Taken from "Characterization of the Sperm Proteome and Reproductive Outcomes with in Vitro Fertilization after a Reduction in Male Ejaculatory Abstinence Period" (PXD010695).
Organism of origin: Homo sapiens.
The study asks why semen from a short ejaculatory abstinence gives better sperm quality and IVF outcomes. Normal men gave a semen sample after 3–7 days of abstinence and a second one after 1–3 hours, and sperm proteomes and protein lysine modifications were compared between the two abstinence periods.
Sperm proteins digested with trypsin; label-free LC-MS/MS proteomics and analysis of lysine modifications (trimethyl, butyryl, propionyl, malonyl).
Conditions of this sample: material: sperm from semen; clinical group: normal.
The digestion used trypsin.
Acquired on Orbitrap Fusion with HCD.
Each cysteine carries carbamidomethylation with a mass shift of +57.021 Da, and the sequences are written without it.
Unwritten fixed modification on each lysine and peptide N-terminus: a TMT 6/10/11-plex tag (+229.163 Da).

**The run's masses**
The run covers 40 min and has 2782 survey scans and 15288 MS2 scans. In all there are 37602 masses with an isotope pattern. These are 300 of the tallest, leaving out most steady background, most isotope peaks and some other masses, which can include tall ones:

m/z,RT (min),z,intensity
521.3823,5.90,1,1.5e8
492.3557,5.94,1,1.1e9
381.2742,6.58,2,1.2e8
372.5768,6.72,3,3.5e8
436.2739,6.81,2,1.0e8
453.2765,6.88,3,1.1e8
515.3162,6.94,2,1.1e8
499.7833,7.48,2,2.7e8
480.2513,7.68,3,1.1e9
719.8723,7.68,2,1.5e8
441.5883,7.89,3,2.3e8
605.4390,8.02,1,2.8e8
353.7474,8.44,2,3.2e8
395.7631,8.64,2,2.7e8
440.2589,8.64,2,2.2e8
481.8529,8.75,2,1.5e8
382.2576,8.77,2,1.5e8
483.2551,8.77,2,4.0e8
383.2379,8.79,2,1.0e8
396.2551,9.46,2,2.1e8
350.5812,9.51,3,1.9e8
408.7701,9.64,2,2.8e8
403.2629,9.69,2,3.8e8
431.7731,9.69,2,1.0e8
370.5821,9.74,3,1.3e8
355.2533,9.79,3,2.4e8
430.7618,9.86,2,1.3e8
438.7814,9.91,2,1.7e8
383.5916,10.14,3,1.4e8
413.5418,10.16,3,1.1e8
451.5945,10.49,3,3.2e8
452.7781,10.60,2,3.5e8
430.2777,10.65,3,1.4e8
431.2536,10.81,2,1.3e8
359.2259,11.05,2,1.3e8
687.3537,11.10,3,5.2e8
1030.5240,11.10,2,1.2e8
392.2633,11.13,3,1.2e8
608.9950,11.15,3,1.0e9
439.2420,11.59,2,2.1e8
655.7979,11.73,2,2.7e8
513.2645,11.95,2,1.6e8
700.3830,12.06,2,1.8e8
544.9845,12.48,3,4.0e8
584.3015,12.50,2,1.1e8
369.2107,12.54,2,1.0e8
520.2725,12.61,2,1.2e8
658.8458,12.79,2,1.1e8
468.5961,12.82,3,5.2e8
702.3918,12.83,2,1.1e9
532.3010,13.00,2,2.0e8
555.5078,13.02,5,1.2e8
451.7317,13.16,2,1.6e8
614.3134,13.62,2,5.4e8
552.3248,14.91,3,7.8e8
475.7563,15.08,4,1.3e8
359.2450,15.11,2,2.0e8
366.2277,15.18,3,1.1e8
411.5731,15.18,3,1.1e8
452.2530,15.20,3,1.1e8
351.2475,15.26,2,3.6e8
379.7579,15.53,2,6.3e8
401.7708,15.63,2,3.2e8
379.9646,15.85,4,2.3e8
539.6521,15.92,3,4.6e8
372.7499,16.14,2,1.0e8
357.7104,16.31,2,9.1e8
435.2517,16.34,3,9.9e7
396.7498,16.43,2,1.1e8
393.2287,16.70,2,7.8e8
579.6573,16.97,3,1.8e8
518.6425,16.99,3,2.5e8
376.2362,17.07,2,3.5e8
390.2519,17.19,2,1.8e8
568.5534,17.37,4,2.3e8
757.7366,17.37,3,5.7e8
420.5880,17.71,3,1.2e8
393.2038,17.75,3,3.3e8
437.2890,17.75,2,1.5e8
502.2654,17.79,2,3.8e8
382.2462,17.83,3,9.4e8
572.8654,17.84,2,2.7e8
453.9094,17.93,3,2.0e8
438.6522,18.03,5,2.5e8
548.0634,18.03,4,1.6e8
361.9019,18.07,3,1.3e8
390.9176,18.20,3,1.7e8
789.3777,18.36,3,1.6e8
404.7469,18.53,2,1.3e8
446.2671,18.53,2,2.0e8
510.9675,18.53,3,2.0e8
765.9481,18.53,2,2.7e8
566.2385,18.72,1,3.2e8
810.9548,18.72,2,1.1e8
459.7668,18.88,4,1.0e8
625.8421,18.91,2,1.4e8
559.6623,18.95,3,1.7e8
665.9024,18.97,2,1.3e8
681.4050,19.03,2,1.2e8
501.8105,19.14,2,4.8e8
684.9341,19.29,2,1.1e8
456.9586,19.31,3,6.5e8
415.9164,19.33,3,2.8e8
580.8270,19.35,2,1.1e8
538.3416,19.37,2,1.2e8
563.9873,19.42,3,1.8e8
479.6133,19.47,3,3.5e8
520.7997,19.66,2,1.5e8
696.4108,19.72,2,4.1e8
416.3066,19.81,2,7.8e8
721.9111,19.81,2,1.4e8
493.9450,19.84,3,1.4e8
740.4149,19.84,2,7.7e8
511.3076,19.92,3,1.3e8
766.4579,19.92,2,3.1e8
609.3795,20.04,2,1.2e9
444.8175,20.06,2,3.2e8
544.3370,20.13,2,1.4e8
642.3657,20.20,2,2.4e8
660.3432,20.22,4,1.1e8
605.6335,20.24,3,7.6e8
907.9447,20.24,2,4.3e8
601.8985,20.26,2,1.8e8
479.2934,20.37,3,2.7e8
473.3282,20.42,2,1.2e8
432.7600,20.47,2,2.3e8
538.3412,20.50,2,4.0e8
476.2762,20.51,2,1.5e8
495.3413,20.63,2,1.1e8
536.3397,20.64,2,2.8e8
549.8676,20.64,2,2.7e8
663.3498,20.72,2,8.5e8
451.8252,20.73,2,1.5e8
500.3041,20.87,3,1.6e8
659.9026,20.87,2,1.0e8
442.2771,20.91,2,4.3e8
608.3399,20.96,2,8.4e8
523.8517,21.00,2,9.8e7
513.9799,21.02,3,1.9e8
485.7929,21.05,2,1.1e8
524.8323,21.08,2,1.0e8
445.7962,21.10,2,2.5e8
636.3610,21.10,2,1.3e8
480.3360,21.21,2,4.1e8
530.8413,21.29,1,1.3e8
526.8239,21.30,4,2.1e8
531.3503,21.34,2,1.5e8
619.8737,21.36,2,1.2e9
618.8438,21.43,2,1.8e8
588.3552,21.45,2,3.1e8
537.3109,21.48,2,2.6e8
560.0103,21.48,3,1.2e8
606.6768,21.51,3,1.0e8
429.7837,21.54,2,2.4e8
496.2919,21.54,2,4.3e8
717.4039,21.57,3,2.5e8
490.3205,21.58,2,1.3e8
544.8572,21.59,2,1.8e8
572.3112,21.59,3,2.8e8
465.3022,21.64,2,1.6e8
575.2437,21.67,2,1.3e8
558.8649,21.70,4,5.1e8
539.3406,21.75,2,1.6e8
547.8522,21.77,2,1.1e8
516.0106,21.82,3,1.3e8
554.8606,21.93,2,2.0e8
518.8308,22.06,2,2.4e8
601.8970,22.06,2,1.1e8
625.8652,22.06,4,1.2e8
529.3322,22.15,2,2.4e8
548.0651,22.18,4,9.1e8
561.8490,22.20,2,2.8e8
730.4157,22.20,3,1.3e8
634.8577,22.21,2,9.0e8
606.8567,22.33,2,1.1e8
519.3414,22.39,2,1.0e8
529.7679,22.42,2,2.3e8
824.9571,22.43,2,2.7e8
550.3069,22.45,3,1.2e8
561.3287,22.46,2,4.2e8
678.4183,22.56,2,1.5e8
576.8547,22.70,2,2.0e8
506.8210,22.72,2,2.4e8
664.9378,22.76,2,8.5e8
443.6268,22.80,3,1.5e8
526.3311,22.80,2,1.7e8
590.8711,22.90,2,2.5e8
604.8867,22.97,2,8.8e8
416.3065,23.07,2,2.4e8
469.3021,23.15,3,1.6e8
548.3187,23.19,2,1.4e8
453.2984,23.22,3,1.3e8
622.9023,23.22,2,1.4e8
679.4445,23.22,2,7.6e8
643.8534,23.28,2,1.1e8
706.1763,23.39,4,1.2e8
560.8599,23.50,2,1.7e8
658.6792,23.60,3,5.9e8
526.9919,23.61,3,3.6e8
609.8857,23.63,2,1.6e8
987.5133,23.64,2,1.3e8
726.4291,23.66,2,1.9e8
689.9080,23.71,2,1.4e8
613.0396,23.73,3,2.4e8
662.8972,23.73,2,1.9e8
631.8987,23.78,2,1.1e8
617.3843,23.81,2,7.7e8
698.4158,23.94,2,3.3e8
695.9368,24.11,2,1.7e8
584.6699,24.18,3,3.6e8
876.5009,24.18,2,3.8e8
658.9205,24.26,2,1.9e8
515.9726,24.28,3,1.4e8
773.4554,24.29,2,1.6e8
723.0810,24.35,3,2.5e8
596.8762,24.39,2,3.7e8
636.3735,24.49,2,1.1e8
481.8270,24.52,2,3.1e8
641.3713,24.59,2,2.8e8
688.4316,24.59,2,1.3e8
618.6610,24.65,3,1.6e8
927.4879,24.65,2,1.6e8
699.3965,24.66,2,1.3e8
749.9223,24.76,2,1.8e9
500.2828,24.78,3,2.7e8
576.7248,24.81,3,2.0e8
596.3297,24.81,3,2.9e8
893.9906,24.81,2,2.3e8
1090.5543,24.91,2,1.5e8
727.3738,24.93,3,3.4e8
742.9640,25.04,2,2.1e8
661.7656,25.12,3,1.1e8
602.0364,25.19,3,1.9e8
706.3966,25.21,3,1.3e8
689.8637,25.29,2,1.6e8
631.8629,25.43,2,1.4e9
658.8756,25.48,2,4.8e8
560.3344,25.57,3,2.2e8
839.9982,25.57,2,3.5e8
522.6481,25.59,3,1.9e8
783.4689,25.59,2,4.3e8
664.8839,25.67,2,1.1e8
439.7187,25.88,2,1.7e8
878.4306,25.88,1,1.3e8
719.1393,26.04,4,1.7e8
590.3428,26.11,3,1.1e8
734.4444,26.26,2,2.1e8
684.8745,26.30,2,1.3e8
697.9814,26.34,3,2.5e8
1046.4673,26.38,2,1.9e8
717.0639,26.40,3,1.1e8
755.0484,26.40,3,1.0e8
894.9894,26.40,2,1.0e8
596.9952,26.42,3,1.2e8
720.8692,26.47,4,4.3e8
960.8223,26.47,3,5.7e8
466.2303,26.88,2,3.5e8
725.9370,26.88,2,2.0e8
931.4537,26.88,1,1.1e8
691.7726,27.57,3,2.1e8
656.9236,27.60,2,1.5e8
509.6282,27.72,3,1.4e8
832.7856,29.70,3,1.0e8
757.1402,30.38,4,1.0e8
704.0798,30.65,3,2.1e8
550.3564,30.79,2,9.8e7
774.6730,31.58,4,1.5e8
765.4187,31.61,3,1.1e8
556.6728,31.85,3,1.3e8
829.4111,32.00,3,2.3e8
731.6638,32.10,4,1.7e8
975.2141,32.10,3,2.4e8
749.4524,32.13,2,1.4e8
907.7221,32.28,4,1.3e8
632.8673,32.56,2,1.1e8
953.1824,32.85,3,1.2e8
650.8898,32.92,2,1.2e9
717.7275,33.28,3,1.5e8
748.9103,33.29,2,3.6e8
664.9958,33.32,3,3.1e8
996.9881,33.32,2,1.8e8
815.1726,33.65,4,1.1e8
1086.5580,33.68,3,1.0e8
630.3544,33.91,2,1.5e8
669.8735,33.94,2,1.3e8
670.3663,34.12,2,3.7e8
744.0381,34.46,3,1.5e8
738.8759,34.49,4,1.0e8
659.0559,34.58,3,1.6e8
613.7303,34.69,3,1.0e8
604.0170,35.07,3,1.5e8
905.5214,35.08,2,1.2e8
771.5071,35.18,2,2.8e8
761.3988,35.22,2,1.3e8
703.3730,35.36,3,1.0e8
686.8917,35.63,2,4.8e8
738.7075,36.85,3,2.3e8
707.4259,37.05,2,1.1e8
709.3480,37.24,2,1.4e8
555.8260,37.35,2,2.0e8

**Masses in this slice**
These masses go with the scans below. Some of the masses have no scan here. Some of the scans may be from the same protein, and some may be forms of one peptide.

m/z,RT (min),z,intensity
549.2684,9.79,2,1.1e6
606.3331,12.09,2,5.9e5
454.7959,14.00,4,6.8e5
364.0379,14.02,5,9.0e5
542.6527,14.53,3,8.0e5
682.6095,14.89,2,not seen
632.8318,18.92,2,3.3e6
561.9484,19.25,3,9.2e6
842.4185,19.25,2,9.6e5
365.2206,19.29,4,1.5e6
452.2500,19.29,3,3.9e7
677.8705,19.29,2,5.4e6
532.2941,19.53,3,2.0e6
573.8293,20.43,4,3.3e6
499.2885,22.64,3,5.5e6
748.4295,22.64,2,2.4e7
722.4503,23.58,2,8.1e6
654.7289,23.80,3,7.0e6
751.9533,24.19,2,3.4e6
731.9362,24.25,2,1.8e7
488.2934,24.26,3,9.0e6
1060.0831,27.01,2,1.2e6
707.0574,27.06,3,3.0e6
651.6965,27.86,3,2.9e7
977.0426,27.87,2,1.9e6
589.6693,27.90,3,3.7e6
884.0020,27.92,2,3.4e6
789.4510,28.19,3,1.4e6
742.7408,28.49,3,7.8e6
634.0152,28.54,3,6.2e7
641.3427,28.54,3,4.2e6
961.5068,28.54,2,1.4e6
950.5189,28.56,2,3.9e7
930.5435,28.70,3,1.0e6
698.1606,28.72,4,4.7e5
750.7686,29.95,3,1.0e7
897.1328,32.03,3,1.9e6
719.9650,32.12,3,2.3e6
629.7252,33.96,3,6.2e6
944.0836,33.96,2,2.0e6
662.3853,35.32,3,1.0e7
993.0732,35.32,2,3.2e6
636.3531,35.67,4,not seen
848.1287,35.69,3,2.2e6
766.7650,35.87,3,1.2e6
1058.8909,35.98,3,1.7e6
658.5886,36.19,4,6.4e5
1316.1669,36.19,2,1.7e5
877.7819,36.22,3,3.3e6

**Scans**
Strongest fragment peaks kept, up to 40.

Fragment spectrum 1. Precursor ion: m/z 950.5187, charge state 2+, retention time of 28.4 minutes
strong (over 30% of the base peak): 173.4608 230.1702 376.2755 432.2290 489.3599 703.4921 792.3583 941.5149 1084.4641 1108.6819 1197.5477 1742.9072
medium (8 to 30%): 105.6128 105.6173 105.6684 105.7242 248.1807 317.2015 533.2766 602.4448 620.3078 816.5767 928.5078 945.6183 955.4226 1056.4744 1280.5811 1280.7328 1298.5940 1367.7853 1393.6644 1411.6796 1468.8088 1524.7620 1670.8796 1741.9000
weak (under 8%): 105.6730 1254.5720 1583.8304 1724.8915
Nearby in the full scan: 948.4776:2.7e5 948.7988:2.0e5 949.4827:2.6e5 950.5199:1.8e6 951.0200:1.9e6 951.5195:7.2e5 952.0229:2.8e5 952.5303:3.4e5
Interpretation: SDTSGDYEITLLK (prob. 99%)
From: Annexin A3 (ANXA3, P12429)
Assignments:
  792.3583 b6
  376.2755 y1
  230.1702 intact tag
  1084.4641 b8
  432.2290 b2
  941.5149 precursor-H2O^2
  1108.6819 y7
  703.4921 y4
  489.3599 y2
  1197.5477 b9
  1298.5940 b10
  816.5767 y5
  1411.6796 b11
  1468.8088 y11
  602.4448 y3
  1524.7620 b12
  955.4226 b7
  1280.5811 b10-H2O
  533.2766 b3
  317.2015 b1
  945.6183 y6
  1280.7328 y9
  620.3078 b4
  1393.6644 b11-H2O
  1056.4744 a8
  1583.8304 y12

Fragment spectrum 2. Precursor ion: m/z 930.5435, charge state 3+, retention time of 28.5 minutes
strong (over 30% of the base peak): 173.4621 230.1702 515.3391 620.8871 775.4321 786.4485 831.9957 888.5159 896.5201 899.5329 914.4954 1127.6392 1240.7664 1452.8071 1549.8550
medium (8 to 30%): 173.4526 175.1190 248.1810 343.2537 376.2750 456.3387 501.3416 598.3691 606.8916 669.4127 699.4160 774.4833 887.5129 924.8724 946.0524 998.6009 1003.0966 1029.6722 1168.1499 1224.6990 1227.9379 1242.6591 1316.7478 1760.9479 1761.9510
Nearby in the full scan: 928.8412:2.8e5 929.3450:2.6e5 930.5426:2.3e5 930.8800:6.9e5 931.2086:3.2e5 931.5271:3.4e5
Interpretation: LLSKEPNPPIDEVISTPGVVAR (prob. 99%)
From: Importin subunit alpha-5 (KPNA1, P52294)
Assignments:
  620.8871 b7^2
  775.4321 y15^2
  1240.7664 b7
  515.3391 b5^2
  1549.8550 y15
  230.1702 intact tag
  786.4485 y8
  1452.8071 y14
  899.5329 y9
  896.5201 b12^2
  1127.6392 y11
  831.9957 b11^2
  1029.6722 b5
  598.3691 y6
  946.0524 b13^2
  1242.6591 y12
  669.4127 b8^2
  924.8724 precursor-NH3^3
  343.2537 b1
  1761.9510 y17 isotope
  175.1190 y1
  998.6009 y10
  1760.9479 y17
  774.4833 b10^2
  456.3387 b2
  699.4160 y7
  887.5129 b12-H2O^2

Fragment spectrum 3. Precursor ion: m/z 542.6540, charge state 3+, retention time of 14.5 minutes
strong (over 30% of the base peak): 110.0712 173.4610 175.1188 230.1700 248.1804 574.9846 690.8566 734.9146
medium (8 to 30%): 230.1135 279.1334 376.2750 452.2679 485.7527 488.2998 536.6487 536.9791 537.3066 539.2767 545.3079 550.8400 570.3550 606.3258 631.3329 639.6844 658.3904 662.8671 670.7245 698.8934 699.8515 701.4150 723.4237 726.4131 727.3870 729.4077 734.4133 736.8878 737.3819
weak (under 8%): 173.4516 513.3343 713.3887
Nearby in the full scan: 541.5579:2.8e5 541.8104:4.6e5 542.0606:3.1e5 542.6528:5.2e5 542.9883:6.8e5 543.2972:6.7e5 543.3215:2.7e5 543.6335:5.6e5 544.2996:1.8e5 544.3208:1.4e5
Interpretation: no confident match

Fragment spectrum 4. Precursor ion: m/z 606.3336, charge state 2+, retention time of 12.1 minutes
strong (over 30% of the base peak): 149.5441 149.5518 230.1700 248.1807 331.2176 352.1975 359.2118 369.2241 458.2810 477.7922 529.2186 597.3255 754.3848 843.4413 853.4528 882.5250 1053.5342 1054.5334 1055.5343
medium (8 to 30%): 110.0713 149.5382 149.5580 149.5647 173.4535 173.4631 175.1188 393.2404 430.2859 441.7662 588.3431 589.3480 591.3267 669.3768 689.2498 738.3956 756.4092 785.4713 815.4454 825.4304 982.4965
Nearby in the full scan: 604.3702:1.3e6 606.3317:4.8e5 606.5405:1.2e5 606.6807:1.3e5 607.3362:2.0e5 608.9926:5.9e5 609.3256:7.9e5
Interpretation: EVPNSSPPR (prob. 99%)
From: Melanoma-associated antigen C1 (MAGEC1, O60732)
Assignments:
  754.3848 y7
  230.1700 intact tag
  843.4413 b6
  458.2810 b2
  359.2118 b1
  352.1975 y3-NH3
  369.2241 y3
  853.4528 y8
  331.2176 a1
  597.3255 precursor-H2O^2
  175.1188 y1
  430.2859 a2
  825.4304 b6-H2O
  756.4092 b5
  815.4454 a6
  738.3956 b5-H2O
  669.3768 b4

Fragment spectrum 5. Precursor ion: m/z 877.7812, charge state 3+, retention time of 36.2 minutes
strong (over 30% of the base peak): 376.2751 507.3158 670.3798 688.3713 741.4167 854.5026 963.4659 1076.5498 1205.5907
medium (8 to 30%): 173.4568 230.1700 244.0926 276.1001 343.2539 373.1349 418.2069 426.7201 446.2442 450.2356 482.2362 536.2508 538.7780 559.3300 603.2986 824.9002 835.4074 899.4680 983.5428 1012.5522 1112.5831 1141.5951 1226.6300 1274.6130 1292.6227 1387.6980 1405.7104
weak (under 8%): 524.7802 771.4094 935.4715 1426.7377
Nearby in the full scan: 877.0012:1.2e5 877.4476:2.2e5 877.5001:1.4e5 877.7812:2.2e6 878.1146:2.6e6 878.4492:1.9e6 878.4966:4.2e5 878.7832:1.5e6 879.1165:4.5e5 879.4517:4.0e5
Interpretation: TDLEM(ox)QIESLNEELAYMK (prob. 99%)
From: Keratin, type I cytoskeletal 13 (KRT13, P13646) (or a close relative), a common contaminant
Assignments:
  670.3798 y3
  741.4167 y4
  507.3158 y2
  963.4659 b6
  376.2751 y1
  688.3713 b4
  1205.5907 b8
  1076.5498 b7
  854.5026 y5
  835.4074 b5
  230.1700 intact tag
  983.5428 y6
  1226.6300 y8
  1292.6227 b9
  373.1349 int NEE
  1274.6130 b9-H2O
  244.0926 int NE
  1405.7104 b10
  899.4680 b6-CH4SO
  1141.5951 b8-CH4SO
  559.3300 b3
  446.2442 b2
  1112.5831 y7
  1387.6980 b10-H2O
  276.1001 int M(ox)Q
  1012.5522 b7-CH4SO
  935.4715 a6
  771.4094 b5-CH4SO
  1426.7377 y10

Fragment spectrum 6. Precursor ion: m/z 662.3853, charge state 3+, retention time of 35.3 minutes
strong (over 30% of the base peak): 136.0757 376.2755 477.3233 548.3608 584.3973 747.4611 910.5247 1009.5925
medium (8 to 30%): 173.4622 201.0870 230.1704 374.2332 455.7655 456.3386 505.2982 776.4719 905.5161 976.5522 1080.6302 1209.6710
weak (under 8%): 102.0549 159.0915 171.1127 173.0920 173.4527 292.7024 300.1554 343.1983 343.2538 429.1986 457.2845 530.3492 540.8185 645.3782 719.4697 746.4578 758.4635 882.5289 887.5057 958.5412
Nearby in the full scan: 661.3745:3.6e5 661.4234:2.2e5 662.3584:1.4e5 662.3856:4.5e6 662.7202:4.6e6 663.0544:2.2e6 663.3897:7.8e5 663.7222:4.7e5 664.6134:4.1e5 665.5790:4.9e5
Interpretation: ILQYYVAELDATK (prob. 99%)
From: Dynein axonemal heavy chain 8 (DNAH8, Q96JB1)
Assignments:
  747.4611 b4
  910.5247 b5
  136.0757 immonium Y
  477.3233 y2
  548.3608 y3
  376.2755 y1
  584.3973 b3
  1009.5925 b6
  776.4719 y5
  1209.6710 b8
  1080.6302 b7
  201.0870 int AE
  976.5522 y7
  905.5161 y6
  230.1704 intact tag
  456.3386 b2
  645.3782 y4-H2O
  882.5289 a5
  343.2538 b1
  300.1554 int VAE
  171.1127 int VA
  887.5057 y6-H2O
  173.0920 int AT
  530.3492 y3-H2O
  758.4635 y5-H2O
  429.1986 int AELD
  719.4697 a4
  958.5412 y7-H2O
  102.0549 immonium E

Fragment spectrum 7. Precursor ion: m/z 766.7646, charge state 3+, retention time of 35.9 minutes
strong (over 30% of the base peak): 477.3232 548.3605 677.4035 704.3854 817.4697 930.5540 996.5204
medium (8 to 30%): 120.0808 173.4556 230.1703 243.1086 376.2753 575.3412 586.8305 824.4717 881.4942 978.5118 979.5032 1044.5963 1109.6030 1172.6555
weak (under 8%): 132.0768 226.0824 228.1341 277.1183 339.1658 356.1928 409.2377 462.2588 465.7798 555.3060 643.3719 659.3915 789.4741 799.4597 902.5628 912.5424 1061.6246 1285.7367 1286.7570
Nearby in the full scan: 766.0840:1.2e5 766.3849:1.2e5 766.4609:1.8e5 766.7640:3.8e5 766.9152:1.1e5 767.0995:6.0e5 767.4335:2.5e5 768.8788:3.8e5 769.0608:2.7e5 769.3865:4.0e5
Interpretation: unidentified

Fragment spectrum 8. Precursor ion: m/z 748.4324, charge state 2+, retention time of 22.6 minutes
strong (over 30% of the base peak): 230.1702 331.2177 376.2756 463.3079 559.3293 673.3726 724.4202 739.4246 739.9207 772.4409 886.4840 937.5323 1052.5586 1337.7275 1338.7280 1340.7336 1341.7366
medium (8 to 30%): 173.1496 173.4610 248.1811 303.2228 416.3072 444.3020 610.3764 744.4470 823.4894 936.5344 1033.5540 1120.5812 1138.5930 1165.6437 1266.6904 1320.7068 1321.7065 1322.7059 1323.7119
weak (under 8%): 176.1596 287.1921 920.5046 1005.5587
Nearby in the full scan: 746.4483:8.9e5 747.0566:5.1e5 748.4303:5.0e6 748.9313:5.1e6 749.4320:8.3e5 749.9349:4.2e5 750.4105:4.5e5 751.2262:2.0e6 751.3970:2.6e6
Interpretation: TIDNVNFSK (prob. 99%)
From: Dynein axonemal heavy chain 8 (DNAH8, Q96JB1)
Assignments:
  559.3293 b3
  230.1702 intact tag
  739.9207 precursor-NH3^2
  937.5323 y6
  724.4202 y4
  331.2177 b1
  673.3726 b4
  1052.5586 y7
  739.4246 precursor-H2O^2
  772.4409 b5
  886.4840 b6
  376.2756 y1
  463.3079 y2
  1165.6437 y8
  610.3764 y3
  444.3020 b2
  823.4894 y5
  1033.5540 b7
  744.4470 a5
  303.2228 a1
  1120.5812 b8
  416.3072 a2
  1005.5587 a7
  920.5046 y6-NH3

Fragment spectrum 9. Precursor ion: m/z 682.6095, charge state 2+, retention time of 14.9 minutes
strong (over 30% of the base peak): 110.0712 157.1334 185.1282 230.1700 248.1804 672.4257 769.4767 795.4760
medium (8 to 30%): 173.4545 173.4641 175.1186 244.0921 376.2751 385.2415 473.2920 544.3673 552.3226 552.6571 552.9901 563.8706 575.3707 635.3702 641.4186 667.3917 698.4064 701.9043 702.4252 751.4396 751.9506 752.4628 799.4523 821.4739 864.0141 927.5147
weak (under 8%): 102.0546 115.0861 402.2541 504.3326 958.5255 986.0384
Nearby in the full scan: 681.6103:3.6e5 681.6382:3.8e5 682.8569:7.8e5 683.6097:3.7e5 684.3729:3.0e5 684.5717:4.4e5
Interpretation: unknown

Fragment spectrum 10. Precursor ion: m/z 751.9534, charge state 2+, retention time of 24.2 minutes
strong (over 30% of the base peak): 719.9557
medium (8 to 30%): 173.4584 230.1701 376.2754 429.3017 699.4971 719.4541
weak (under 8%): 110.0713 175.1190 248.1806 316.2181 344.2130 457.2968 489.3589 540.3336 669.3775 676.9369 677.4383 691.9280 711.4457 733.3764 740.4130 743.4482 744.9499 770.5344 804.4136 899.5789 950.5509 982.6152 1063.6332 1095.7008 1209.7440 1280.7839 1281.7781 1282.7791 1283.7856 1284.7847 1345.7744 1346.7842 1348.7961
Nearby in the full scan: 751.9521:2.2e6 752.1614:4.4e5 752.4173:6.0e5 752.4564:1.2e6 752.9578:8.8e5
Interpretation: NIM(ox)EAPLLK (prob. 99%)
From: Dynein axonemal heavy chain 8 (DNAH8, Q96JB1) (or a close relative)
Assignments:
  719.9557 precursor-CH4SO^2
  699.4971 y4
  230.1701 intact tag
  376.2754 y1
  429.3017 a2
  344.2130 b1
  982.6152 y7-CH4SO
  457.2968 b2
  740.4130 b5-CH4SO
  770.5344 y5
  669.3775 b4-CH4SO
  804.4136 b5
  489.3589 y2
  733.3764 b4
  899.5789 y6
  743.4482 precursor-NH3^2
  1095.7008 y8-CH4SO
  950.5509 b7-CH4SO
  1063.6332 b8-CH4SO
  540.3336 b3-CH4SO
  316.2181 a1

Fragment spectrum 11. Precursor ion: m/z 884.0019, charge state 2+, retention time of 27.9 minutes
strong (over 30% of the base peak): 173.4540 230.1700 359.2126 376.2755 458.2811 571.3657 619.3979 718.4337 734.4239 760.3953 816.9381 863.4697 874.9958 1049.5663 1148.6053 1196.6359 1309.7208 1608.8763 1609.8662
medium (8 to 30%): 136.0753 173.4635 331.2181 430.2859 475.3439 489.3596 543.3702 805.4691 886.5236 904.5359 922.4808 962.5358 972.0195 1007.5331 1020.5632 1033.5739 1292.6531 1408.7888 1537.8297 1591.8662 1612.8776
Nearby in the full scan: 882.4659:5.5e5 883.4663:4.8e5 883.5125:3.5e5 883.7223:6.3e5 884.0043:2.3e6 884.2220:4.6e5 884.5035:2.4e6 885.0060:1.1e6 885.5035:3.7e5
Interpretation: EVIFSVEDGSVK (prob. 99%)
From: Echinoderm microtubule-associated protein-like 2 (EML2, O95834)
Assignments:
  619.3979 y4
  458.2811 b2
  571.3657 b3
  376.2755 y1
  1196.6359 y9
  230.1700 intact tag
  359.2126 b1
  1148.6053 b8
  1049.5663 y8
  863.4697 y6
  718.4337 b4
  1309.7208 y10
  734.4239 y5
  874.9958 precursor-H2O^2
  1408.7888 y11
  805.4691 b5
  962.5358 y7
  904.5359 b6
  430.2859 a2
  1033.5739 b7
  1292.6531 b10
  331.2181 a1
  886.5236 b6-H2O
  475.3439 y2
  543.3702 a3

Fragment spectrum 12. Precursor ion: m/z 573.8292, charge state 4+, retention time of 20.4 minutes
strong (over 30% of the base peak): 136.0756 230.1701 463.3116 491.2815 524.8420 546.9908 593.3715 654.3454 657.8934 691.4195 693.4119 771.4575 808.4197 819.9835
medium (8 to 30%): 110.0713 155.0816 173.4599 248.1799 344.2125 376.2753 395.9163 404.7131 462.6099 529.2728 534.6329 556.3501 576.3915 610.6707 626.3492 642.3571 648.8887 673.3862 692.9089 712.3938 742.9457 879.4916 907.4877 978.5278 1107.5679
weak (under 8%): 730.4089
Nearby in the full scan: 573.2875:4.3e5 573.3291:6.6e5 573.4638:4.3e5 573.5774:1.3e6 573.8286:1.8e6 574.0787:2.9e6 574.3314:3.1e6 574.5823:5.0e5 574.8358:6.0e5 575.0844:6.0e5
Interpretation: NFYPGVAEHKDISK (prob. 99%)
From: Dynein axonemal heavy chain 8 (DNAH8, Q96JB1)
Assignments:
  654.3454 b3
  808.4197 b5
  693.4119 y8^2
  491.2815 b2
  593.3715 y6^2
  819.9835 y11^2
  524.8420 y5^2
  136.0756 immonium Y
  657.8934 y7^2
  691.4195 y4
  463.3116 y2
  771.4575 y10^2
  230.1701 intact tag
  546.9908 y11^3
  576.3915 y3
  907.4877 b6
  110.0713 immonium H
  395.9163 y6^3
  344.2125 b1
  1107.5679 b8
  742.9457 y9^2
  376.2753 y1
  462.6099 y8^3
  978.5278 b7
  626.3492 a3
  879.4916 a6
  534.6329 b10^3
  155.0816 int PG
  648.8887 y7-H2O^2
  610.6707 b12^3

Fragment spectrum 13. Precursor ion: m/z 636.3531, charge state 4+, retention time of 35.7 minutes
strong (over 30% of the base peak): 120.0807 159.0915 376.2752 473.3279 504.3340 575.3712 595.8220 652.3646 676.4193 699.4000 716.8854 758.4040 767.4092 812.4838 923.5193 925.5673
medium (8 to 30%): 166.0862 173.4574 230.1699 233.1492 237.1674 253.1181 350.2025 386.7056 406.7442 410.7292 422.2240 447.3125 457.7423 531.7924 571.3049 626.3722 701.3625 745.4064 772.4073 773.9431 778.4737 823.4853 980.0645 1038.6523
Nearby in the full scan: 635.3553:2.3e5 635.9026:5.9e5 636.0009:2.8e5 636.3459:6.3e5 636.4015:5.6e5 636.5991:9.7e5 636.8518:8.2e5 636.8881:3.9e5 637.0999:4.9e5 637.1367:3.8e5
Interpretation: APIDHGLEQLETWFTAGAK (prob. 90%)
From: Signal transducer and activator of transcription 2 (STAT2, P52630)
Assignments:
  504.3340 y3
  758.4040 b12-H2O^2
  716.8854 b11^2
  159.0915 immonium W
  595.8220 b9^2
  767.4092 b12^2
  376.2752 y1
  575.3712 y4
  120.0807 immonium F
  676.4193 y5
  652.3646 b10^2
  447.3125 y2
  410.7292 b6^2
  230.1699 intact tag
  531.7924 b8^2
  823.4853 y6
  626.3722 b4

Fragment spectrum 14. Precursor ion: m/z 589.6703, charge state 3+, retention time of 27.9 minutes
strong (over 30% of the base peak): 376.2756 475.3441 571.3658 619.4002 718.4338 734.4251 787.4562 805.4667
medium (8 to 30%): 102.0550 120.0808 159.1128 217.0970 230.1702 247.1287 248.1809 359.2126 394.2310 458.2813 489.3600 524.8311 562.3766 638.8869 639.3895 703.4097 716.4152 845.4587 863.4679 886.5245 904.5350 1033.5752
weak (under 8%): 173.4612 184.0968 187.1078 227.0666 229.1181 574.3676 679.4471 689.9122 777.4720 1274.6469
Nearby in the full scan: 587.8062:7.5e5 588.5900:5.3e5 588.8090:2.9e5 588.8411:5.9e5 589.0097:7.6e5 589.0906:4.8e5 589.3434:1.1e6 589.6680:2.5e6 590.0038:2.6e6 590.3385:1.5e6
The same neutral mass as scan 11, in a different charge state and at about the same time. Recurring here: scan 11's b5, b6, b7, y1, y2, y4, y5 and y6.
Interpretation: EVIFSVEDGSVK (prob. 99%)
From: Echinoderm microtubule-associated protein-like 2 (EML2, O95834)
Assignments:
  376.2756 y1
  787.4562 b5-H2O
  805.4667 b5
  571.3658 b3
  718.4338 b4
  619.4002 y4
  734.4251 y5
  475.3441 y2
  458.2813 b2
  863.4679 y6
  562.3766 y3
  120.0808 immonium F
  230.1702 intact tag
  904.5350 b6
  886.5245 b6-H2O
  845.4587 y6-H2O
  102.0550 immonium E
  159.1128 int SV-CO
  716.4152 y5-H2O
  359.2126 b1
  1033.5752 b7
  187.1078 int SV
  1274.6469 b10-H2O
  229.1181 int VE
  777.4720 a5

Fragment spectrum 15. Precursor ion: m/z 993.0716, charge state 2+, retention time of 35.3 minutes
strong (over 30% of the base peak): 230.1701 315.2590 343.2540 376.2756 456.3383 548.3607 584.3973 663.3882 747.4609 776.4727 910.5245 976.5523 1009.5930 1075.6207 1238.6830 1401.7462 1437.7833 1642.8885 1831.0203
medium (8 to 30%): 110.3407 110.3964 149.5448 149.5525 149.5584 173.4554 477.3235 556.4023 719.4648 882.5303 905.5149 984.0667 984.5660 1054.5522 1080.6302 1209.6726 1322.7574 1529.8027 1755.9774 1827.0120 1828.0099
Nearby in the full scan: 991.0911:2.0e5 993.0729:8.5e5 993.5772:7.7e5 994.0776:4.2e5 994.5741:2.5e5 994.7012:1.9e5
The same neutral mass as scan 6, at another charge and at about the same time. Recurring here: that scan's b7, b8, y1, y2, y3, y5, y6 and y7.
Interpretation: ILQYYVAELDATK (prob. 99%)
From: Dynein axonemal heavy chain 8 (DNAH8, Q96JB1)
Assignments:
  230.1701 intact tag
  548.3607 y3
  584.3973 b3
  343.2540 b1
  976.5523 y7
  910.5245 b5
  747.4609 b4
  456.3383 b2
  1009.5930 b6
  1238.6830 y9
  376.2756 y1
  1075.6207 y8
  315.2590 a1
  1437.7833 b10
  1401.7462 y10
  1642.8885 y12
  776.4727 y5
  663.3882 y4
  1209.6726 b8
  905.5149 y6
  984.5660 precursor-NH3^2
  1080.6302 b7
  1529.8027 y11
  477.3235 y2
  984.0667 precursor-H2O^2
  1322.7574 b9
  719.4648 a4
  882.5303 a5
  556.4023 a3

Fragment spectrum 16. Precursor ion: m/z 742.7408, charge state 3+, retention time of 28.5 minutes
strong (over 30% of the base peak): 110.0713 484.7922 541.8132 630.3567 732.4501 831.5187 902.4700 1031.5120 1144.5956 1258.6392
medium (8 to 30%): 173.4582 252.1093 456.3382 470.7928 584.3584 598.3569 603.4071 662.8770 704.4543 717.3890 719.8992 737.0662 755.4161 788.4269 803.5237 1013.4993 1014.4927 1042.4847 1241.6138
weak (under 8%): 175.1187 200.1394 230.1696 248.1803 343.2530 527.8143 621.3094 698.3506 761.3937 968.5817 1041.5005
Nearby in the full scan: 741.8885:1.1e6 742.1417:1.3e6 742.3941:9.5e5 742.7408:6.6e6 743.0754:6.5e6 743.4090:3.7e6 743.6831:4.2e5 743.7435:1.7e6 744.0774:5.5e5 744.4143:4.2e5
Interpretation: LLFEVHNIENASPATVSR (prob. 99%)
From: Dynein axonemal heavy chain 8 (DNAH8, Q96JB1)
Assignments:
  831.5187 b5
  541.8132 b7^2
  732.4501 b4
  1031.5120 y10
  110.0713 immonium H
  484.7922 b6^2
  902.4700 y9
  1258.6392 y12
  1144.5956 y11
  630.3567 y6
  788.4269 y8
  717.3890 y7
  598.3569 b8^2
  662.8770 b9^2
  737.0662 precursor-NH3^3
  603.4071 b3
  252.1093 int HN
  719.8992 b10^2
  456.3382 b2
  803.5237 a5
  1241.6138 y12-NH3
  1014.4927 y10-NH3
  1013.4993 y10-H2O
  755.4161 b11^2
  704.4543 a4
  230.1696 intact tag
  968.5817 b6
  698.3506 y13^2
  175.1187 y1
  343.2530 b1
  621.3094 y12-NH3^2

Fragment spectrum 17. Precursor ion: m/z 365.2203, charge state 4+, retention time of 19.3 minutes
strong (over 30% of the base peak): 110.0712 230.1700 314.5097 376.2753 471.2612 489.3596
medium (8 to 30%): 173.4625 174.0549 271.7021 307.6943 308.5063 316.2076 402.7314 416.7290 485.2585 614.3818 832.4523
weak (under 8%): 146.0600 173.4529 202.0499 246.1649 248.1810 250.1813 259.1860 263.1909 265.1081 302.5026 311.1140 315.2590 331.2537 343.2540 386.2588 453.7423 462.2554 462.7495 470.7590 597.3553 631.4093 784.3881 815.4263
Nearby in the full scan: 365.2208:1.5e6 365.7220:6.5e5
Interpretation: IRDW(diox)HLK (prob. 90%)
From: Keratin, type I cytoskeletal 13 (KRT13, P13646) (or a close relative), a common contaminant
Assignments:
  376.2753 y1
  110.0712 immonium H
  230.1700 intact tag
  489.3596 y2
  416.7290 b4^2
  307.6943 b3^2
  485.2585 b5^2
  614.3818 b3
  832.4523 b4
  597.3553 b3-NH3
  343.2540 b1
  815.4263 b4-NH3
  315.2590 a1
  250.1813 b2^2

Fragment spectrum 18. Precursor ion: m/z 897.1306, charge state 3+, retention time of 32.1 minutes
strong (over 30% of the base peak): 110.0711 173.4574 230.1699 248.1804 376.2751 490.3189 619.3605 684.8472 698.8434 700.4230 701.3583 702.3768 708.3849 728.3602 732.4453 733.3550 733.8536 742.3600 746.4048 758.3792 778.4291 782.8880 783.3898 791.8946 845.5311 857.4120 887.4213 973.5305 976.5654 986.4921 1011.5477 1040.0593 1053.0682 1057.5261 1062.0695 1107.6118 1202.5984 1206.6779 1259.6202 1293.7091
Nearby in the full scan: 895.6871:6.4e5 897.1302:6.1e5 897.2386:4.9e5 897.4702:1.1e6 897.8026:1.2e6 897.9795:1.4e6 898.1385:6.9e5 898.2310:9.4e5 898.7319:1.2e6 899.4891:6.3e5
Interpretation: QTWTVQNN(deam)GHSVMMLLENK (prob. 90%); QTWTVQN(deam)NGHSVMMLLENK (prob. 10%)
From: Carbonic anhydrase 4 (CA4, P22748)
Assignments, taking the likeliest candidate:
  1107.6118 y7
  732.4453 y4
  230.1699 intact tag
  783.3898 b12-H2O^2 isotope
  742.3600 b11^2
  619.3605 y3
  733.8536 b11-H2O^2 isotope
  733.3550 b11-H2O^2
  1259.6202 b9
  698.8434 b10^2
  976.5654 y6
  782.8880 b12-H2O^2
  110.0711 immonium H
  857.4120 b13^2
  1293.7091 y9
  490.3189 y2
  845.5311 y5
  1202.5984 b8
  791.8946 b12^2
  1206.6779 y8
  376.2751 y1
  746.4048 b4
  973.5305 b6

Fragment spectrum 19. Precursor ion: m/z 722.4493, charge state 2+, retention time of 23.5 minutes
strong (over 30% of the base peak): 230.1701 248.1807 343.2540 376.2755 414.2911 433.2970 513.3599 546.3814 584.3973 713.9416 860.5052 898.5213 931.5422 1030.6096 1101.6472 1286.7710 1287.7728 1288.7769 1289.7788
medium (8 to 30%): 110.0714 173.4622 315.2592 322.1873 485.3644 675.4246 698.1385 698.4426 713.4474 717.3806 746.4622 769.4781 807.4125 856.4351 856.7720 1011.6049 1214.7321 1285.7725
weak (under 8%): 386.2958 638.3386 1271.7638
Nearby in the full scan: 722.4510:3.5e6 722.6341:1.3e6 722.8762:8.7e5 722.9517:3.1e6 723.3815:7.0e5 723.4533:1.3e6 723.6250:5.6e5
Interpretation: LAVANAELGK (prob. 99%)
From: Dynein axonemal heavy chain 8 (DNAH8, Q96JB1)
Assignments:
  230.1701 intact tag
  931.5422 y7
  414.2911 b2
  513.3599 b3
  1101.6472 y9
  343.2540 b1
  433.2970 y2
  898.5213 b7
  546.3814 y3
  713.9416 precursor-NH3^2
  860.5052 y6
  1030.6096 y8
  584.3973 b4
  376.2755 y1
  675.4246 y4
  746.4622 y5
  315.2592 a1
  698.4426 b5
  769.4781 b6
  1011.6049 b8
  713.4474 precursor-H2O^2
  485.3644 a3
  386.2958 a2

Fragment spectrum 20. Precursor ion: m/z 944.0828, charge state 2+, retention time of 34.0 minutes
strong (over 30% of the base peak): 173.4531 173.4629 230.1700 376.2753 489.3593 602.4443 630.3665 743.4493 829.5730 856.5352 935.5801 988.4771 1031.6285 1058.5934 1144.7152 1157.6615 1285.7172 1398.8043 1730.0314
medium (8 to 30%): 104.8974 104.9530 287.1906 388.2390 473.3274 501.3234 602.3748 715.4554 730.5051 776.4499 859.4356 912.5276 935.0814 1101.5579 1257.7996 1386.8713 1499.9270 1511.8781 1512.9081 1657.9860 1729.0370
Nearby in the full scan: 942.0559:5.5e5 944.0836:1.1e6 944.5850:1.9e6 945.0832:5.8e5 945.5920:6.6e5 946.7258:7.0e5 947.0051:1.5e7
Interpretation: GTIEILSDVQLIK (prob. 99%)
From: Large ribosomal subunit protein uL10 (RPLP0, P05388) (or a close relative)
Assignments:
  376.2753 y1
  1058.5934 b8
  230.1700 intact tag
  630.3665 b4
  743.4493 b5
  829.5730 y5
  856.5352 b6
  1285.7172 b10
  1031.6285 y7
  1144.7152 y8
  489.3593 y2
  1157.6615 b9
  935.5801 precursor-H2O^2 isotope
  1398.8043 b11
  602.4443 y3
  388.2390 b2
  935.0814 precursor-H2O^2
  1257.7996 y9
  1511.8781 b12
  501.3234 b3
  730.5051 y4
  602.3748 a4
  473.3274 a3
  715.4554 a5
  1499.9270 y11
  287.1906 b1

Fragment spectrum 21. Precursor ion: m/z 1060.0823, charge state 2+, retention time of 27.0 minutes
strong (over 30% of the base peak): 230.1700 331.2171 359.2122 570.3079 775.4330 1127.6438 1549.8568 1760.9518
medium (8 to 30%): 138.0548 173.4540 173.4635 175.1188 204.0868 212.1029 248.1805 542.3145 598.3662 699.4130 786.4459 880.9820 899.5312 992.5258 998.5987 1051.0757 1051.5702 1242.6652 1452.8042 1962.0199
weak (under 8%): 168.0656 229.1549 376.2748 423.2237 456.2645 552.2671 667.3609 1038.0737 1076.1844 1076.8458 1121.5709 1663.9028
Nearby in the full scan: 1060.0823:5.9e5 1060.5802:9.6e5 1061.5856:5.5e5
Against scan 2, the neutral mass is about 670.46 Da lighter. Recurring here: that scan's y9, y10, y11, y12, y14, y15, y15^2 and y17. Moved by the same mass: that scan's b5 to 359.2122 (b1 here), b7 to 570.3079 (b3 here).
Interpretation: EPNPPIDEVISTPGVVAR (prob. 99%)
From: Importin subunit alpha-5 (KPNA1, P52294)
Assignments:
  359.2122 b1
  1760.9518 y17
  775.4330 y15^2
  1549.8568 y15
  570.3079 b3
  230.1700 intact tag
  1127.6438 y11
  331.2171 a1
  1452.8042 y14
  1051.5702 precursor-NH3^2
  598.3662 y6
  786.4459 y8
  899.5312 y9
  1242.6652 y12
  992.5258 b7
  542.3145 a3
  1051.0757 precursor-H2O^2
  880.9820 y17^2
  998.5987 y10
  699.4130 y7
  175.1188 y1
  212.1029 int PN
  1121.5709 b8
  1663.9028 y16
  423.2237 int PPID
  456.2645 b2
  667.3609 b4
  552.2671 int PPIDE

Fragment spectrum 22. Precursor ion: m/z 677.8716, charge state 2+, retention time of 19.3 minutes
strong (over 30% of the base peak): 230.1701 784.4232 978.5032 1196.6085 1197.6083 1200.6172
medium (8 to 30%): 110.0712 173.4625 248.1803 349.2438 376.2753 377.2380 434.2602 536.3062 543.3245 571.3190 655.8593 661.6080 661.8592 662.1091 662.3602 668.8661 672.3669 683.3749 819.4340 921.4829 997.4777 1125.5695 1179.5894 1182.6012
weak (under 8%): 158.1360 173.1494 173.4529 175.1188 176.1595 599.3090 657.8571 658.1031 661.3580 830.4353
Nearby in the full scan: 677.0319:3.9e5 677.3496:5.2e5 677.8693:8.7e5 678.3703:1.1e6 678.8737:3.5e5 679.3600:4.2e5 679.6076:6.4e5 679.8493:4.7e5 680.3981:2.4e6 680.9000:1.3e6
Interpretation: FGHTFCK (prob. 99%)
From: Transcriptional activator protein Pur-alpha (PURA, Q00577)
Assignments:
  230.1701 intact tag
  784.4232 y4
  978.5032 y6
  683.3749 y3
  668.8661 precursor-H2O^2
  571.3190 b3
  377.2380 b1
  536.3062 y2
  376.2753 y1
  434.2602 b2
  672.3669 b4
  921.4829 y5
  543.3245 a3
  349.2438 a1
  819.4340 b5
  110.0712 immonium H

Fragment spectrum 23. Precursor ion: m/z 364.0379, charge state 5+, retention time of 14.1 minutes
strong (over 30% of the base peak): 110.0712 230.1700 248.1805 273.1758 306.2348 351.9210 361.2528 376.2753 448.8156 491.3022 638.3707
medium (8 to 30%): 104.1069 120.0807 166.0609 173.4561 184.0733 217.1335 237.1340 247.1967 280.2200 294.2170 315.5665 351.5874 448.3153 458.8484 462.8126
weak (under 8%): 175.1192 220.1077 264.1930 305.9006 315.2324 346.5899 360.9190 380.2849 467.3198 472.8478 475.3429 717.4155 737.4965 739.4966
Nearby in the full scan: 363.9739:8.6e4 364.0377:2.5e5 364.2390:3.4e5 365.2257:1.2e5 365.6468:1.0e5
Interpretation: KKHPFDK (prob. 99%)
From: Synaptojanin-2 (SYNJ2, O15056)
Assignments:
  230.1700 intact tag
  376.2753 y1
  110.0712 immonium H
  491.3022 y2
  638.3707 y3
  361.2528 b3^3
  315.5665 b2^3
  120.0807 immonium F
  294.2170 b1^2
  472.8478 b2^2
  717.4155 y4-H2O

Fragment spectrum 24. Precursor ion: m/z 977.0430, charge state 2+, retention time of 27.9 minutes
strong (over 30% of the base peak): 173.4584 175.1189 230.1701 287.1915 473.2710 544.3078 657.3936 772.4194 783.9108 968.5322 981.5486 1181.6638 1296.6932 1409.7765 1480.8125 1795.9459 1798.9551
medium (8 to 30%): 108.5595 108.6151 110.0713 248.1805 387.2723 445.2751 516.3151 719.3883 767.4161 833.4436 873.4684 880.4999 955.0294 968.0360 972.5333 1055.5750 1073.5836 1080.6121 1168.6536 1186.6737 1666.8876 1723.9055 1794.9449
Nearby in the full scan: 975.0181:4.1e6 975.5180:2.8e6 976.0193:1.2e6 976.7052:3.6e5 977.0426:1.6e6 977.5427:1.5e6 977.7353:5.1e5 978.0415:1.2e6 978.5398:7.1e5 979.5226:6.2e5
Interpretation: GWALDTVTIHNEVLR (prob. 99%)
From: Dynein axonemal heavy chain 8 (DNAH8, Q96JB1)
Assignments:
  1181.6638 y10
  772.4194 b5
  230.1701 intact tag
  544.3078 b3
  968.5322 precursor-NH3^2
  1296.6932 y11
  473.2710 b2
  1480.8125 y13
  1409.7765 y12
  287.1915 b1
  981.5486 y8
  175.1189 y1
  657.3936 b4
  783.9108 b12^2
  767.4161 y6
  1073.5836 b8
  445.2751 a2
  968.0360 precursor-H2O^2
  873.4684 b6
  972.5333 b7
  833.4436 b13^2
  1666.8876 y14
  1186.6737 b9
  1168.6536 b9-H2O
  110.0713 immonium H
  1080.6121 y9
  1055.5750 b8-H2O
  516.3151 y4
  880.4999 y7
  387.2723 y3
  719.3883 b11^2

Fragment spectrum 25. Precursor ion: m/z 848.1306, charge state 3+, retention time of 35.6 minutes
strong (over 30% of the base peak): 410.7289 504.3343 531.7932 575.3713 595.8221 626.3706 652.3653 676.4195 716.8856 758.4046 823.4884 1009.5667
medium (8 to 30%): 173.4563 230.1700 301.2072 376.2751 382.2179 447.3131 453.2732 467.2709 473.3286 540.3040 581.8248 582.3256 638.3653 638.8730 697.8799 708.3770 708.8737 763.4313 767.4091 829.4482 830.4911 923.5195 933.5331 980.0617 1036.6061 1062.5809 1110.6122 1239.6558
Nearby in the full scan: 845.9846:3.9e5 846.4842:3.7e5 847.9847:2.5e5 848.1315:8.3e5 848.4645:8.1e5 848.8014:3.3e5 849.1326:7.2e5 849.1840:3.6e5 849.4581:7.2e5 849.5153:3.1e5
Same neutral mass as scan 13, at another charge and at about the same time. Shared peaks include scan 13's b11^2, b12^2, y1, y2, y3, y4, y5 and y6.
Interpretation: APIDHGLEQLETWFTAGAK (prob. 99%)
From: Signal transducer and activator of transcription 2 (STAT2, P52630)
Assignments:
  595.8221 b9^2
  676.4195 y5
  823.4884 y6
  504.3343 y3
  758.4046 b12-H2O^2
  575.3713 y4
  531.7932 b8^2
  716.8856 b11^2
  410.7289 b6^2
  626.3706 b4
  652.3653 b10^2
  1009.5667 y7
  1110.6122 y8
  376.2751 y1
  767.4091 b12^2
  230.1700 intact tag
  467.2709 b7^2
  763.4313 b5
  1062.5809 b8
  1239.6558 y9
  447.3131 y2
  301.2072 b1
  382.2179 b5^2
  933.5331 b7
  708.8737 b11-NH3^2 isotope
  708.3770 b11-NH3^2

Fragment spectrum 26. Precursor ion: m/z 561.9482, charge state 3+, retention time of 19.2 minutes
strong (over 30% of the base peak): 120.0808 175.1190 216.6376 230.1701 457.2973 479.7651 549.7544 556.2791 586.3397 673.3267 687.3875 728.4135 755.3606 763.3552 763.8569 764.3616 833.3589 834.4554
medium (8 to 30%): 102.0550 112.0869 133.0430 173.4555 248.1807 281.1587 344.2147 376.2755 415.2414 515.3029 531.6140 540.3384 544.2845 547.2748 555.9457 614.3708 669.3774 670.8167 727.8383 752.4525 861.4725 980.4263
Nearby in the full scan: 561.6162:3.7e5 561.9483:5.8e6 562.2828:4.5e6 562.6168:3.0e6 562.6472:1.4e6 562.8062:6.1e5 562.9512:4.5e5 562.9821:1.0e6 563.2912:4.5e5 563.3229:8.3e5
Interpretation: NLETFCEETRR (prob. 99%)
From: Leucine--tRNA ligase, cytoplasmic (LARS1, Q9P2J5)
Assignments:
  687.3875 b4
  586.3397 b3
  120.0808 immonium F
  175.1190 y1
  833.3589 y6-NH3
  457.2973 b2
  216.6376 y3^2
  755.3606 b10^2
  549.7544 y8^2
  673.3267 y5-NH3
  556.2791 precursor-NH3^3
  230.1701 intact tag
  834.4554 b5
  555.9457 precursor-H2O^3
  669.3774 b4-H2O
  133.0430 immonium C(cam)
  544.2845 y4-NH3
  344.2147 b1
  281.1587 y4^2
  980.4263 y7-NH3
  112.0869 immonium R-NH3
  102.0550 immonium E
  670.8167 y10^2
  415.2414 y3-NH3

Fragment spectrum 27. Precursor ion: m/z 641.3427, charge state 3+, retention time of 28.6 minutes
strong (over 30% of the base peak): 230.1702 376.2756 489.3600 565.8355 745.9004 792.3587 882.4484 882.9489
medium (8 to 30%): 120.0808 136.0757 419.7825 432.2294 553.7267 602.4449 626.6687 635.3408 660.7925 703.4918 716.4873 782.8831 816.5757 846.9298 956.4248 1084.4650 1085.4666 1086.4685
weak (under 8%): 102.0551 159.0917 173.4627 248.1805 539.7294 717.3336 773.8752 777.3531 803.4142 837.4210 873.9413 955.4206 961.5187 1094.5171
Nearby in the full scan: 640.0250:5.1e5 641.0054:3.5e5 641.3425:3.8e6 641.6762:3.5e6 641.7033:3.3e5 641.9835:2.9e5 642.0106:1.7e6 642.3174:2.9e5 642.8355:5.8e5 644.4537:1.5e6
Compared with scan 1, the neutral mass is about 21.98 Da heavier. Shared peaks include scan 1's b2, b6, b7, y1, y2, y3, y4 and y5.
Interpretation: SDTSGDYEITLLK, carrying a sodium ion in place of a proton (+21.982 Da) at an undetermined site (prob. 90%)
From: Annexin A3 (ANXA3, P12429)
Assignments:
  565.8355 y7^2
  792.3587 b6
  489.3600 y2
  376.2756 y1
  230.1702 intact tag
  745.9004 y11^2
  136.0757 immonium Y
  432.2294 b2
  703.4918 y4
  602.4449 y3
  635.3408 precursor-H2O^3
  816.5757 y5
  955.4206 b7
  803.4142 y12^2

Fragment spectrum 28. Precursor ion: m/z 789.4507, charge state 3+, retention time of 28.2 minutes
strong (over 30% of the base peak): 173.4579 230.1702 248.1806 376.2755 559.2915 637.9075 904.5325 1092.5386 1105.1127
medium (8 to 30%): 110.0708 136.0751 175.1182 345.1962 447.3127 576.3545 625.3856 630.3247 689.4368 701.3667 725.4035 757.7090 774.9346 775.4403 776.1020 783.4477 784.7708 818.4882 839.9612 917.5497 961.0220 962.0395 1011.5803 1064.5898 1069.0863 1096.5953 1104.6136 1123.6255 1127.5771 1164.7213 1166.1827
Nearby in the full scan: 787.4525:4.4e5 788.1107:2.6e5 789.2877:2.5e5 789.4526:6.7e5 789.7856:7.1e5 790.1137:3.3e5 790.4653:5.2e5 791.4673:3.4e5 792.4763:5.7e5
Interpretation: DVDAAFMNKVELQAK (prob. 99%)
From: Keratin, type II cytoskeletal 2 oral (KRT76, Q01546) (or a close relative), a common contaminant
Assignments:
  230.1702 intact tag
  559.2915 b3
  376.2755 y1
  904.5325 y12^2
  447.3127 y2
  345.1962 b1
  839.9612 b11^2
  783.4477 precursor-H2O^3
  701.3667 b5
  630.3247 b4
  962.0395 y13^2
  1011.5803 y14^2

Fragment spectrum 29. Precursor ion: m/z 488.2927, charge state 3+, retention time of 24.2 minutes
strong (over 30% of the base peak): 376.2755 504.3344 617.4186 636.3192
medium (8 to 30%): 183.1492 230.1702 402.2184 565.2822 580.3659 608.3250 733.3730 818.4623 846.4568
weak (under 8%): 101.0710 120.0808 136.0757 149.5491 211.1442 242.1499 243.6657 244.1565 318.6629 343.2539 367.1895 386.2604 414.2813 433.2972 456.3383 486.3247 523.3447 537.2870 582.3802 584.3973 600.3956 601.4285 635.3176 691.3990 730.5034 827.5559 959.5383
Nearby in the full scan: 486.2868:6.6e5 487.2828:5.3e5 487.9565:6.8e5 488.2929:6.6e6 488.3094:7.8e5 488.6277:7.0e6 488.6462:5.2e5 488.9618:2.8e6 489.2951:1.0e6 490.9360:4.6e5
Interpretation: GDYAPILQK (prob. 99%)
From: Dipeptidyl peptidase 3 (DPP3, Q9NY33)
Assignments:
  636.3192 b4
  504.3344 y2
  617.4186 y3
  376.2755 y1
  565.2822 b3
  846.4568 b6
  402.2184 b2
  608.3250 a4
  183.1492 int PI-CO
  818.4623 a6
  230.1702 intact tag
  733.3730 b5
  730.5034 y4
  211.1442 int PI
  537.2870 a3
  244.1565 y2-NH3^2
  486.3247 y2-H2O
  827.5559 y5
  136.0757 immonium Y
  101.0710 immonium Q
  600.3956 y3-NH3
  414.2813 y5^2
  959.5383 b7
  242.1499 int LQ

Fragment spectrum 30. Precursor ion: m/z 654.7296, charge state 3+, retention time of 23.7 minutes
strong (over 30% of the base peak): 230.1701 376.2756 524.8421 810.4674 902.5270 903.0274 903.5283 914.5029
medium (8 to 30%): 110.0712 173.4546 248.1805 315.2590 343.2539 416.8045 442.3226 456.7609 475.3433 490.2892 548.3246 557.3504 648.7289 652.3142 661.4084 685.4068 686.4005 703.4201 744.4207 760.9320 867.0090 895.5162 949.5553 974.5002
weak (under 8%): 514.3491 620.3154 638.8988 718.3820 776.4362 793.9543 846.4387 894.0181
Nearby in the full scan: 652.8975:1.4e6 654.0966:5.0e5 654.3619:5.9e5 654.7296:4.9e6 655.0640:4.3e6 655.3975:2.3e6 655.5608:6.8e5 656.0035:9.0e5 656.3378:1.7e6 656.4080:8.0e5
Interpretation: IVDEIDSEKVK (prob. 99%)
From: Dynein axonemal heavy chain 8 (DNAH8, Q96JB1)
Assignments:
  524.8421 y5^2
  230.1701 intact tag
  914.5029 b6
  376.2756 y1
  810.4674 y10^2
  703.4201 y8^2
  557.3504 b3
  343.2539 b1
  442.3226 b2
  744.4207 b9^2
  315.2590 a1
  760.9320 y9^2
  416.8045 y3^2
  475.3433 y2
  648.7289 precursor-H2O^3
  638.8988 y7^2
  793.9543 b10^2

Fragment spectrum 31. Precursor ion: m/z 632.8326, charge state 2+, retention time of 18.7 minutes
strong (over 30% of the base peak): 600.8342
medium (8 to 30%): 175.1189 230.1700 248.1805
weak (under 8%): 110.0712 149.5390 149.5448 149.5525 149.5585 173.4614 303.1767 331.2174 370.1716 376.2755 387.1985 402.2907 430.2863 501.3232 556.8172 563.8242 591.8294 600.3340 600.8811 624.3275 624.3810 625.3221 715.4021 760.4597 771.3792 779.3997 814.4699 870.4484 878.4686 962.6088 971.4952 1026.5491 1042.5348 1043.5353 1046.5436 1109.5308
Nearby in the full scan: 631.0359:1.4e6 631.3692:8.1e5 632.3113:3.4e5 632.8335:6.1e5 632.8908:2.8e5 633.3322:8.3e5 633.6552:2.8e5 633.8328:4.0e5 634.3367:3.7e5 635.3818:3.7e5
Interpretation: TVAM(ox)MVPDR (prob. 65%); TVAMM(ox)VPDR (prob. 35%)
From: Dynein axonemal heavy chain 8 (DNAH8, Q96JB1)
Assignments, taking the likeliest candidate:
  600.8342 precursor-CH4SO^2
  175.1189 y1
  230.1700 intact tag
  814.4699 b6-CH4SO
  370.1716 y3-NH3
  1026.5491 b8-CH4SO
  715.4021 b5-CH4SO
  331.2174 b1
  779.3997 b5
  878.4686 b6
  870.4484 y8-CH4SO
  501.3232 b3
  402.2907 a2
  771.3792 y7-CH4SO
  430.2863 b2
  387.1985 y3

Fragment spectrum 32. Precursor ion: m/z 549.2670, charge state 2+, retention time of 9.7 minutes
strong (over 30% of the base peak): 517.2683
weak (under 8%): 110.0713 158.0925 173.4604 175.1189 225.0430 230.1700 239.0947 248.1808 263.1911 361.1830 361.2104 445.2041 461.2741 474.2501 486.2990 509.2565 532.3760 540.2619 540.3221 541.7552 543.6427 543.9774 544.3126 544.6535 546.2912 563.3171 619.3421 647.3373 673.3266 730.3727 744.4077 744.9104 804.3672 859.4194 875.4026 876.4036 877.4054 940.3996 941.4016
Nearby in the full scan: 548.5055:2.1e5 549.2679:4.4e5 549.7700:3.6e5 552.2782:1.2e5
Interpretation: MGQTM(ox)ER (prob. 90%)
From: Heterogeneous nuclear ribonucleoprotein M (HNRNPM, P52272)
Assignments:
  517.2683 precursor-CH4SO^2
  175.1189 y1
  230.1700 intact tag
  859.4194 b6-CH4SO
  647.3373 b4
  546.2912 b3
  673.3266 y6-CH4SO
  730.3727 b5-CH4SO
  619.3421 a4
  540.2619 precursor-H2O^2
  158.0925 y1-NH3
  361.2104 b1

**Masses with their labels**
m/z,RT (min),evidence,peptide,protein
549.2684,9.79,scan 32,MGQTM(ox)ER,HNRNPM
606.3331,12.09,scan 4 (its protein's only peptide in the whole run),EVPNSSPPR,MAGEC1 (rests on one peptide)
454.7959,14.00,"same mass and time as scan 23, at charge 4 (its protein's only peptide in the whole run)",KKHPFDK,SYNJ2 (rests on one peptide)
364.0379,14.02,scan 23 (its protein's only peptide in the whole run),KKHPFDK,SYNJ2 (rests on one peptide)
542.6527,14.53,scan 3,no label,-
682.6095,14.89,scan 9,no label,-
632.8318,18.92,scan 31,TVAM(ox)MVPDR (site uncertain),DNAH8
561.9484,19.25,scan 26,NLETFCEETRR,LARS1
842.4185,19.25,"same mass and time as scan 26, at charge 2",NLETFCEETRR,LARS1
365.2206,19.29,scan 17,IRDW(diox)HLK,"KRT13 (or a close relative), a contaminant"
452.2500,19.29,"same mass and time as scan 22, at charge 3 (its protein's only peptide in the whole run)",FGHTFCK,PURA (rests on one peptide)
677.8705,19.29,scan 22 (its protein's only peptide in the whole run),FGHTFCK,PURA (rests on one peptide)
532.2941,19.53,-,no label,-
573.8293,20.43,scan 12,NFYPGVAEHKDISK,DNAH8
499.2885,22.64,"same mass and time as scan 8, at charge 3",TIDNVNFSK,DNAH8
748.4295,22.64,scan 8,TIDNVNFSK,DNAH8
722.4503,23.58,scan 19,LAVANAELGK,DNAH8
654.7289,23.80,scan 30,IVDEIDSEKVK,DNAH8
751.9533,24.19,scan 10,NIM(ox)EAPLLK,DNAH8 (or a close relative)
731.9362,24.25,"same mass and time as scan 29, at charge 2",GDYAPILQK,DPP3
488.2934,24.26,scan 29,GDYAPILQK,DPP3
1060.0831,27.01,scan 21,EPNPPIDEVISTPGVVAR,KPNA1
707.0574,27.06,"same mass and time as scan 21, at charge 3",EPNPPIDEVISTPGVVAR,KPNA1
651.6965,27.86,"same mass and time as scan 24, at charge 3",GWALDTVTIHNEVLR,DNAH8
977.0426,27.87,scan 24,GWALDTVTIHNEVLR,DNAH8
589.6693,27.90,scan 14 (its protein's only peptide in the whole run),EVIFSVEDGSVK,EML2 (rests on one peptide)
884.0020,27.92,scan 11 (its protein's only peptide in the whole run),EVIFSVEDGSVK,EML2 (rests on one peptide)
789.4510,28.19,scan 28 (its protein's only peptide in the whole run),DVDAAFMNKVELQAK,"KRT76 (or a close relative), a contaminant (rests on one peptide)"
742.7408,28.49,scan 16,LLFEVHNIENASPATVSR,DNAH8
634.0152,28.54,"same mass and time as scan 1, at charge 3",SDTSGDYEITLLK,ANXA3
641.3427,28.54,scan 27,SDTSGDYEITLLK with a sodium ion in place of a proton (+21.982 Da) (unlocalised),ANXA3
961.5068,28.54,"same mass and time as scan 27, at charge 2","SDTSGDYEITLLK plus a sodium ion in place of a proton (+21.982 Da), site not determined",ANXA3
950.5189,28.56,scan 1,SDTSGDYEITLLK,ANXA3
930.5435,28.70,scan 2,LLSKEPNPPIDEVISTPGVVAR,KPNA1
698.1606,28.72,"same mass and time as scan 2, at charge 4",LLSKEPNPPIDEVISTPGVVAR,KPNA1
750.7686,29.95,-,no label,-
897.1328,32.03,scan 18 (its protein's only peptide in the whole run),QTWTVQNN(deam)GHSVMMLLENK (site uncertain),CA4 (rests on one peptide)
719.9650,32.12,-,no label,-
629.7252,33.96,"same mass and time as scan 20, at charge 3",GTIEILSDVQLIK,RPLP0 (or a close relative)
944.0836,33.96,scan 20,GTIEILSDVQLIK,RPLP0 (or a close relative)
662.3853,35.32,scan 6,ILQYYVAELDATK,DNAH8
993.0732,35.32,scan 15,ILQYYVAELDATK,DNAH8
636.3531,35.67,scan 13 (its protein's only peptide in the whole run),APIDHGLEQLETWFTAGAK,STAT2 (rests on one peptide)
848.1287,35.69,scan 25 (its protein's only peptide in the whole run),APIDHGLEQLETWFTAGAK,STAT2 (rests on one peptide)
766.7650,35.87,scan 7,no label,-
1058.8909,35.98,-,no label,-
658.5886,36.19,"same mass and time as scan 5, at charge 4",TDLEM(ox)QIESLNEELAYMK,"KRT13 (or a close relative), a contaminant"
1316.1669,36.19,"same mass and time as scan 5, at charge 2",TDLEM(ox)QIESLNEELAYMK,"KRT13 (or a close relative), a contaminant"
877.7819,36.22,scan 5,TDLEM(ox)QIESLNEELAYMK,"KRT13 (or a close relative), a contaminant"

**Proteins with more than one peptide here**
- Scans 2 and 21: 2 peptides of Importin subunit alpha-5 (KPNA1, P52294). These scans cover residues 109-130 of its 538 residues.
- Scans 5 and 17: 2 peptides of Keratin, type I cytoskeletal 13 (KRT13, P13646), a common contaminant. These scans cover residues 136-142 and 223-240 of its 458 residues. 1 of the peptides could also come from a close relative.
- Scans 6, 8, 10, 12, 15, 16, 19, 24, 30 and 31: 9 peptides of Dynein axonemal heavy chain 8 (DNAH8, Q96JB1). These scans cover residues 114-122, 483-495, 971-984, 1384-1392, 1969-1977, 2241-2258, 3133-3143, 3301-3310 and 4370-4384 of its 4490 residues. 1 of the peptides could also come from a close relative.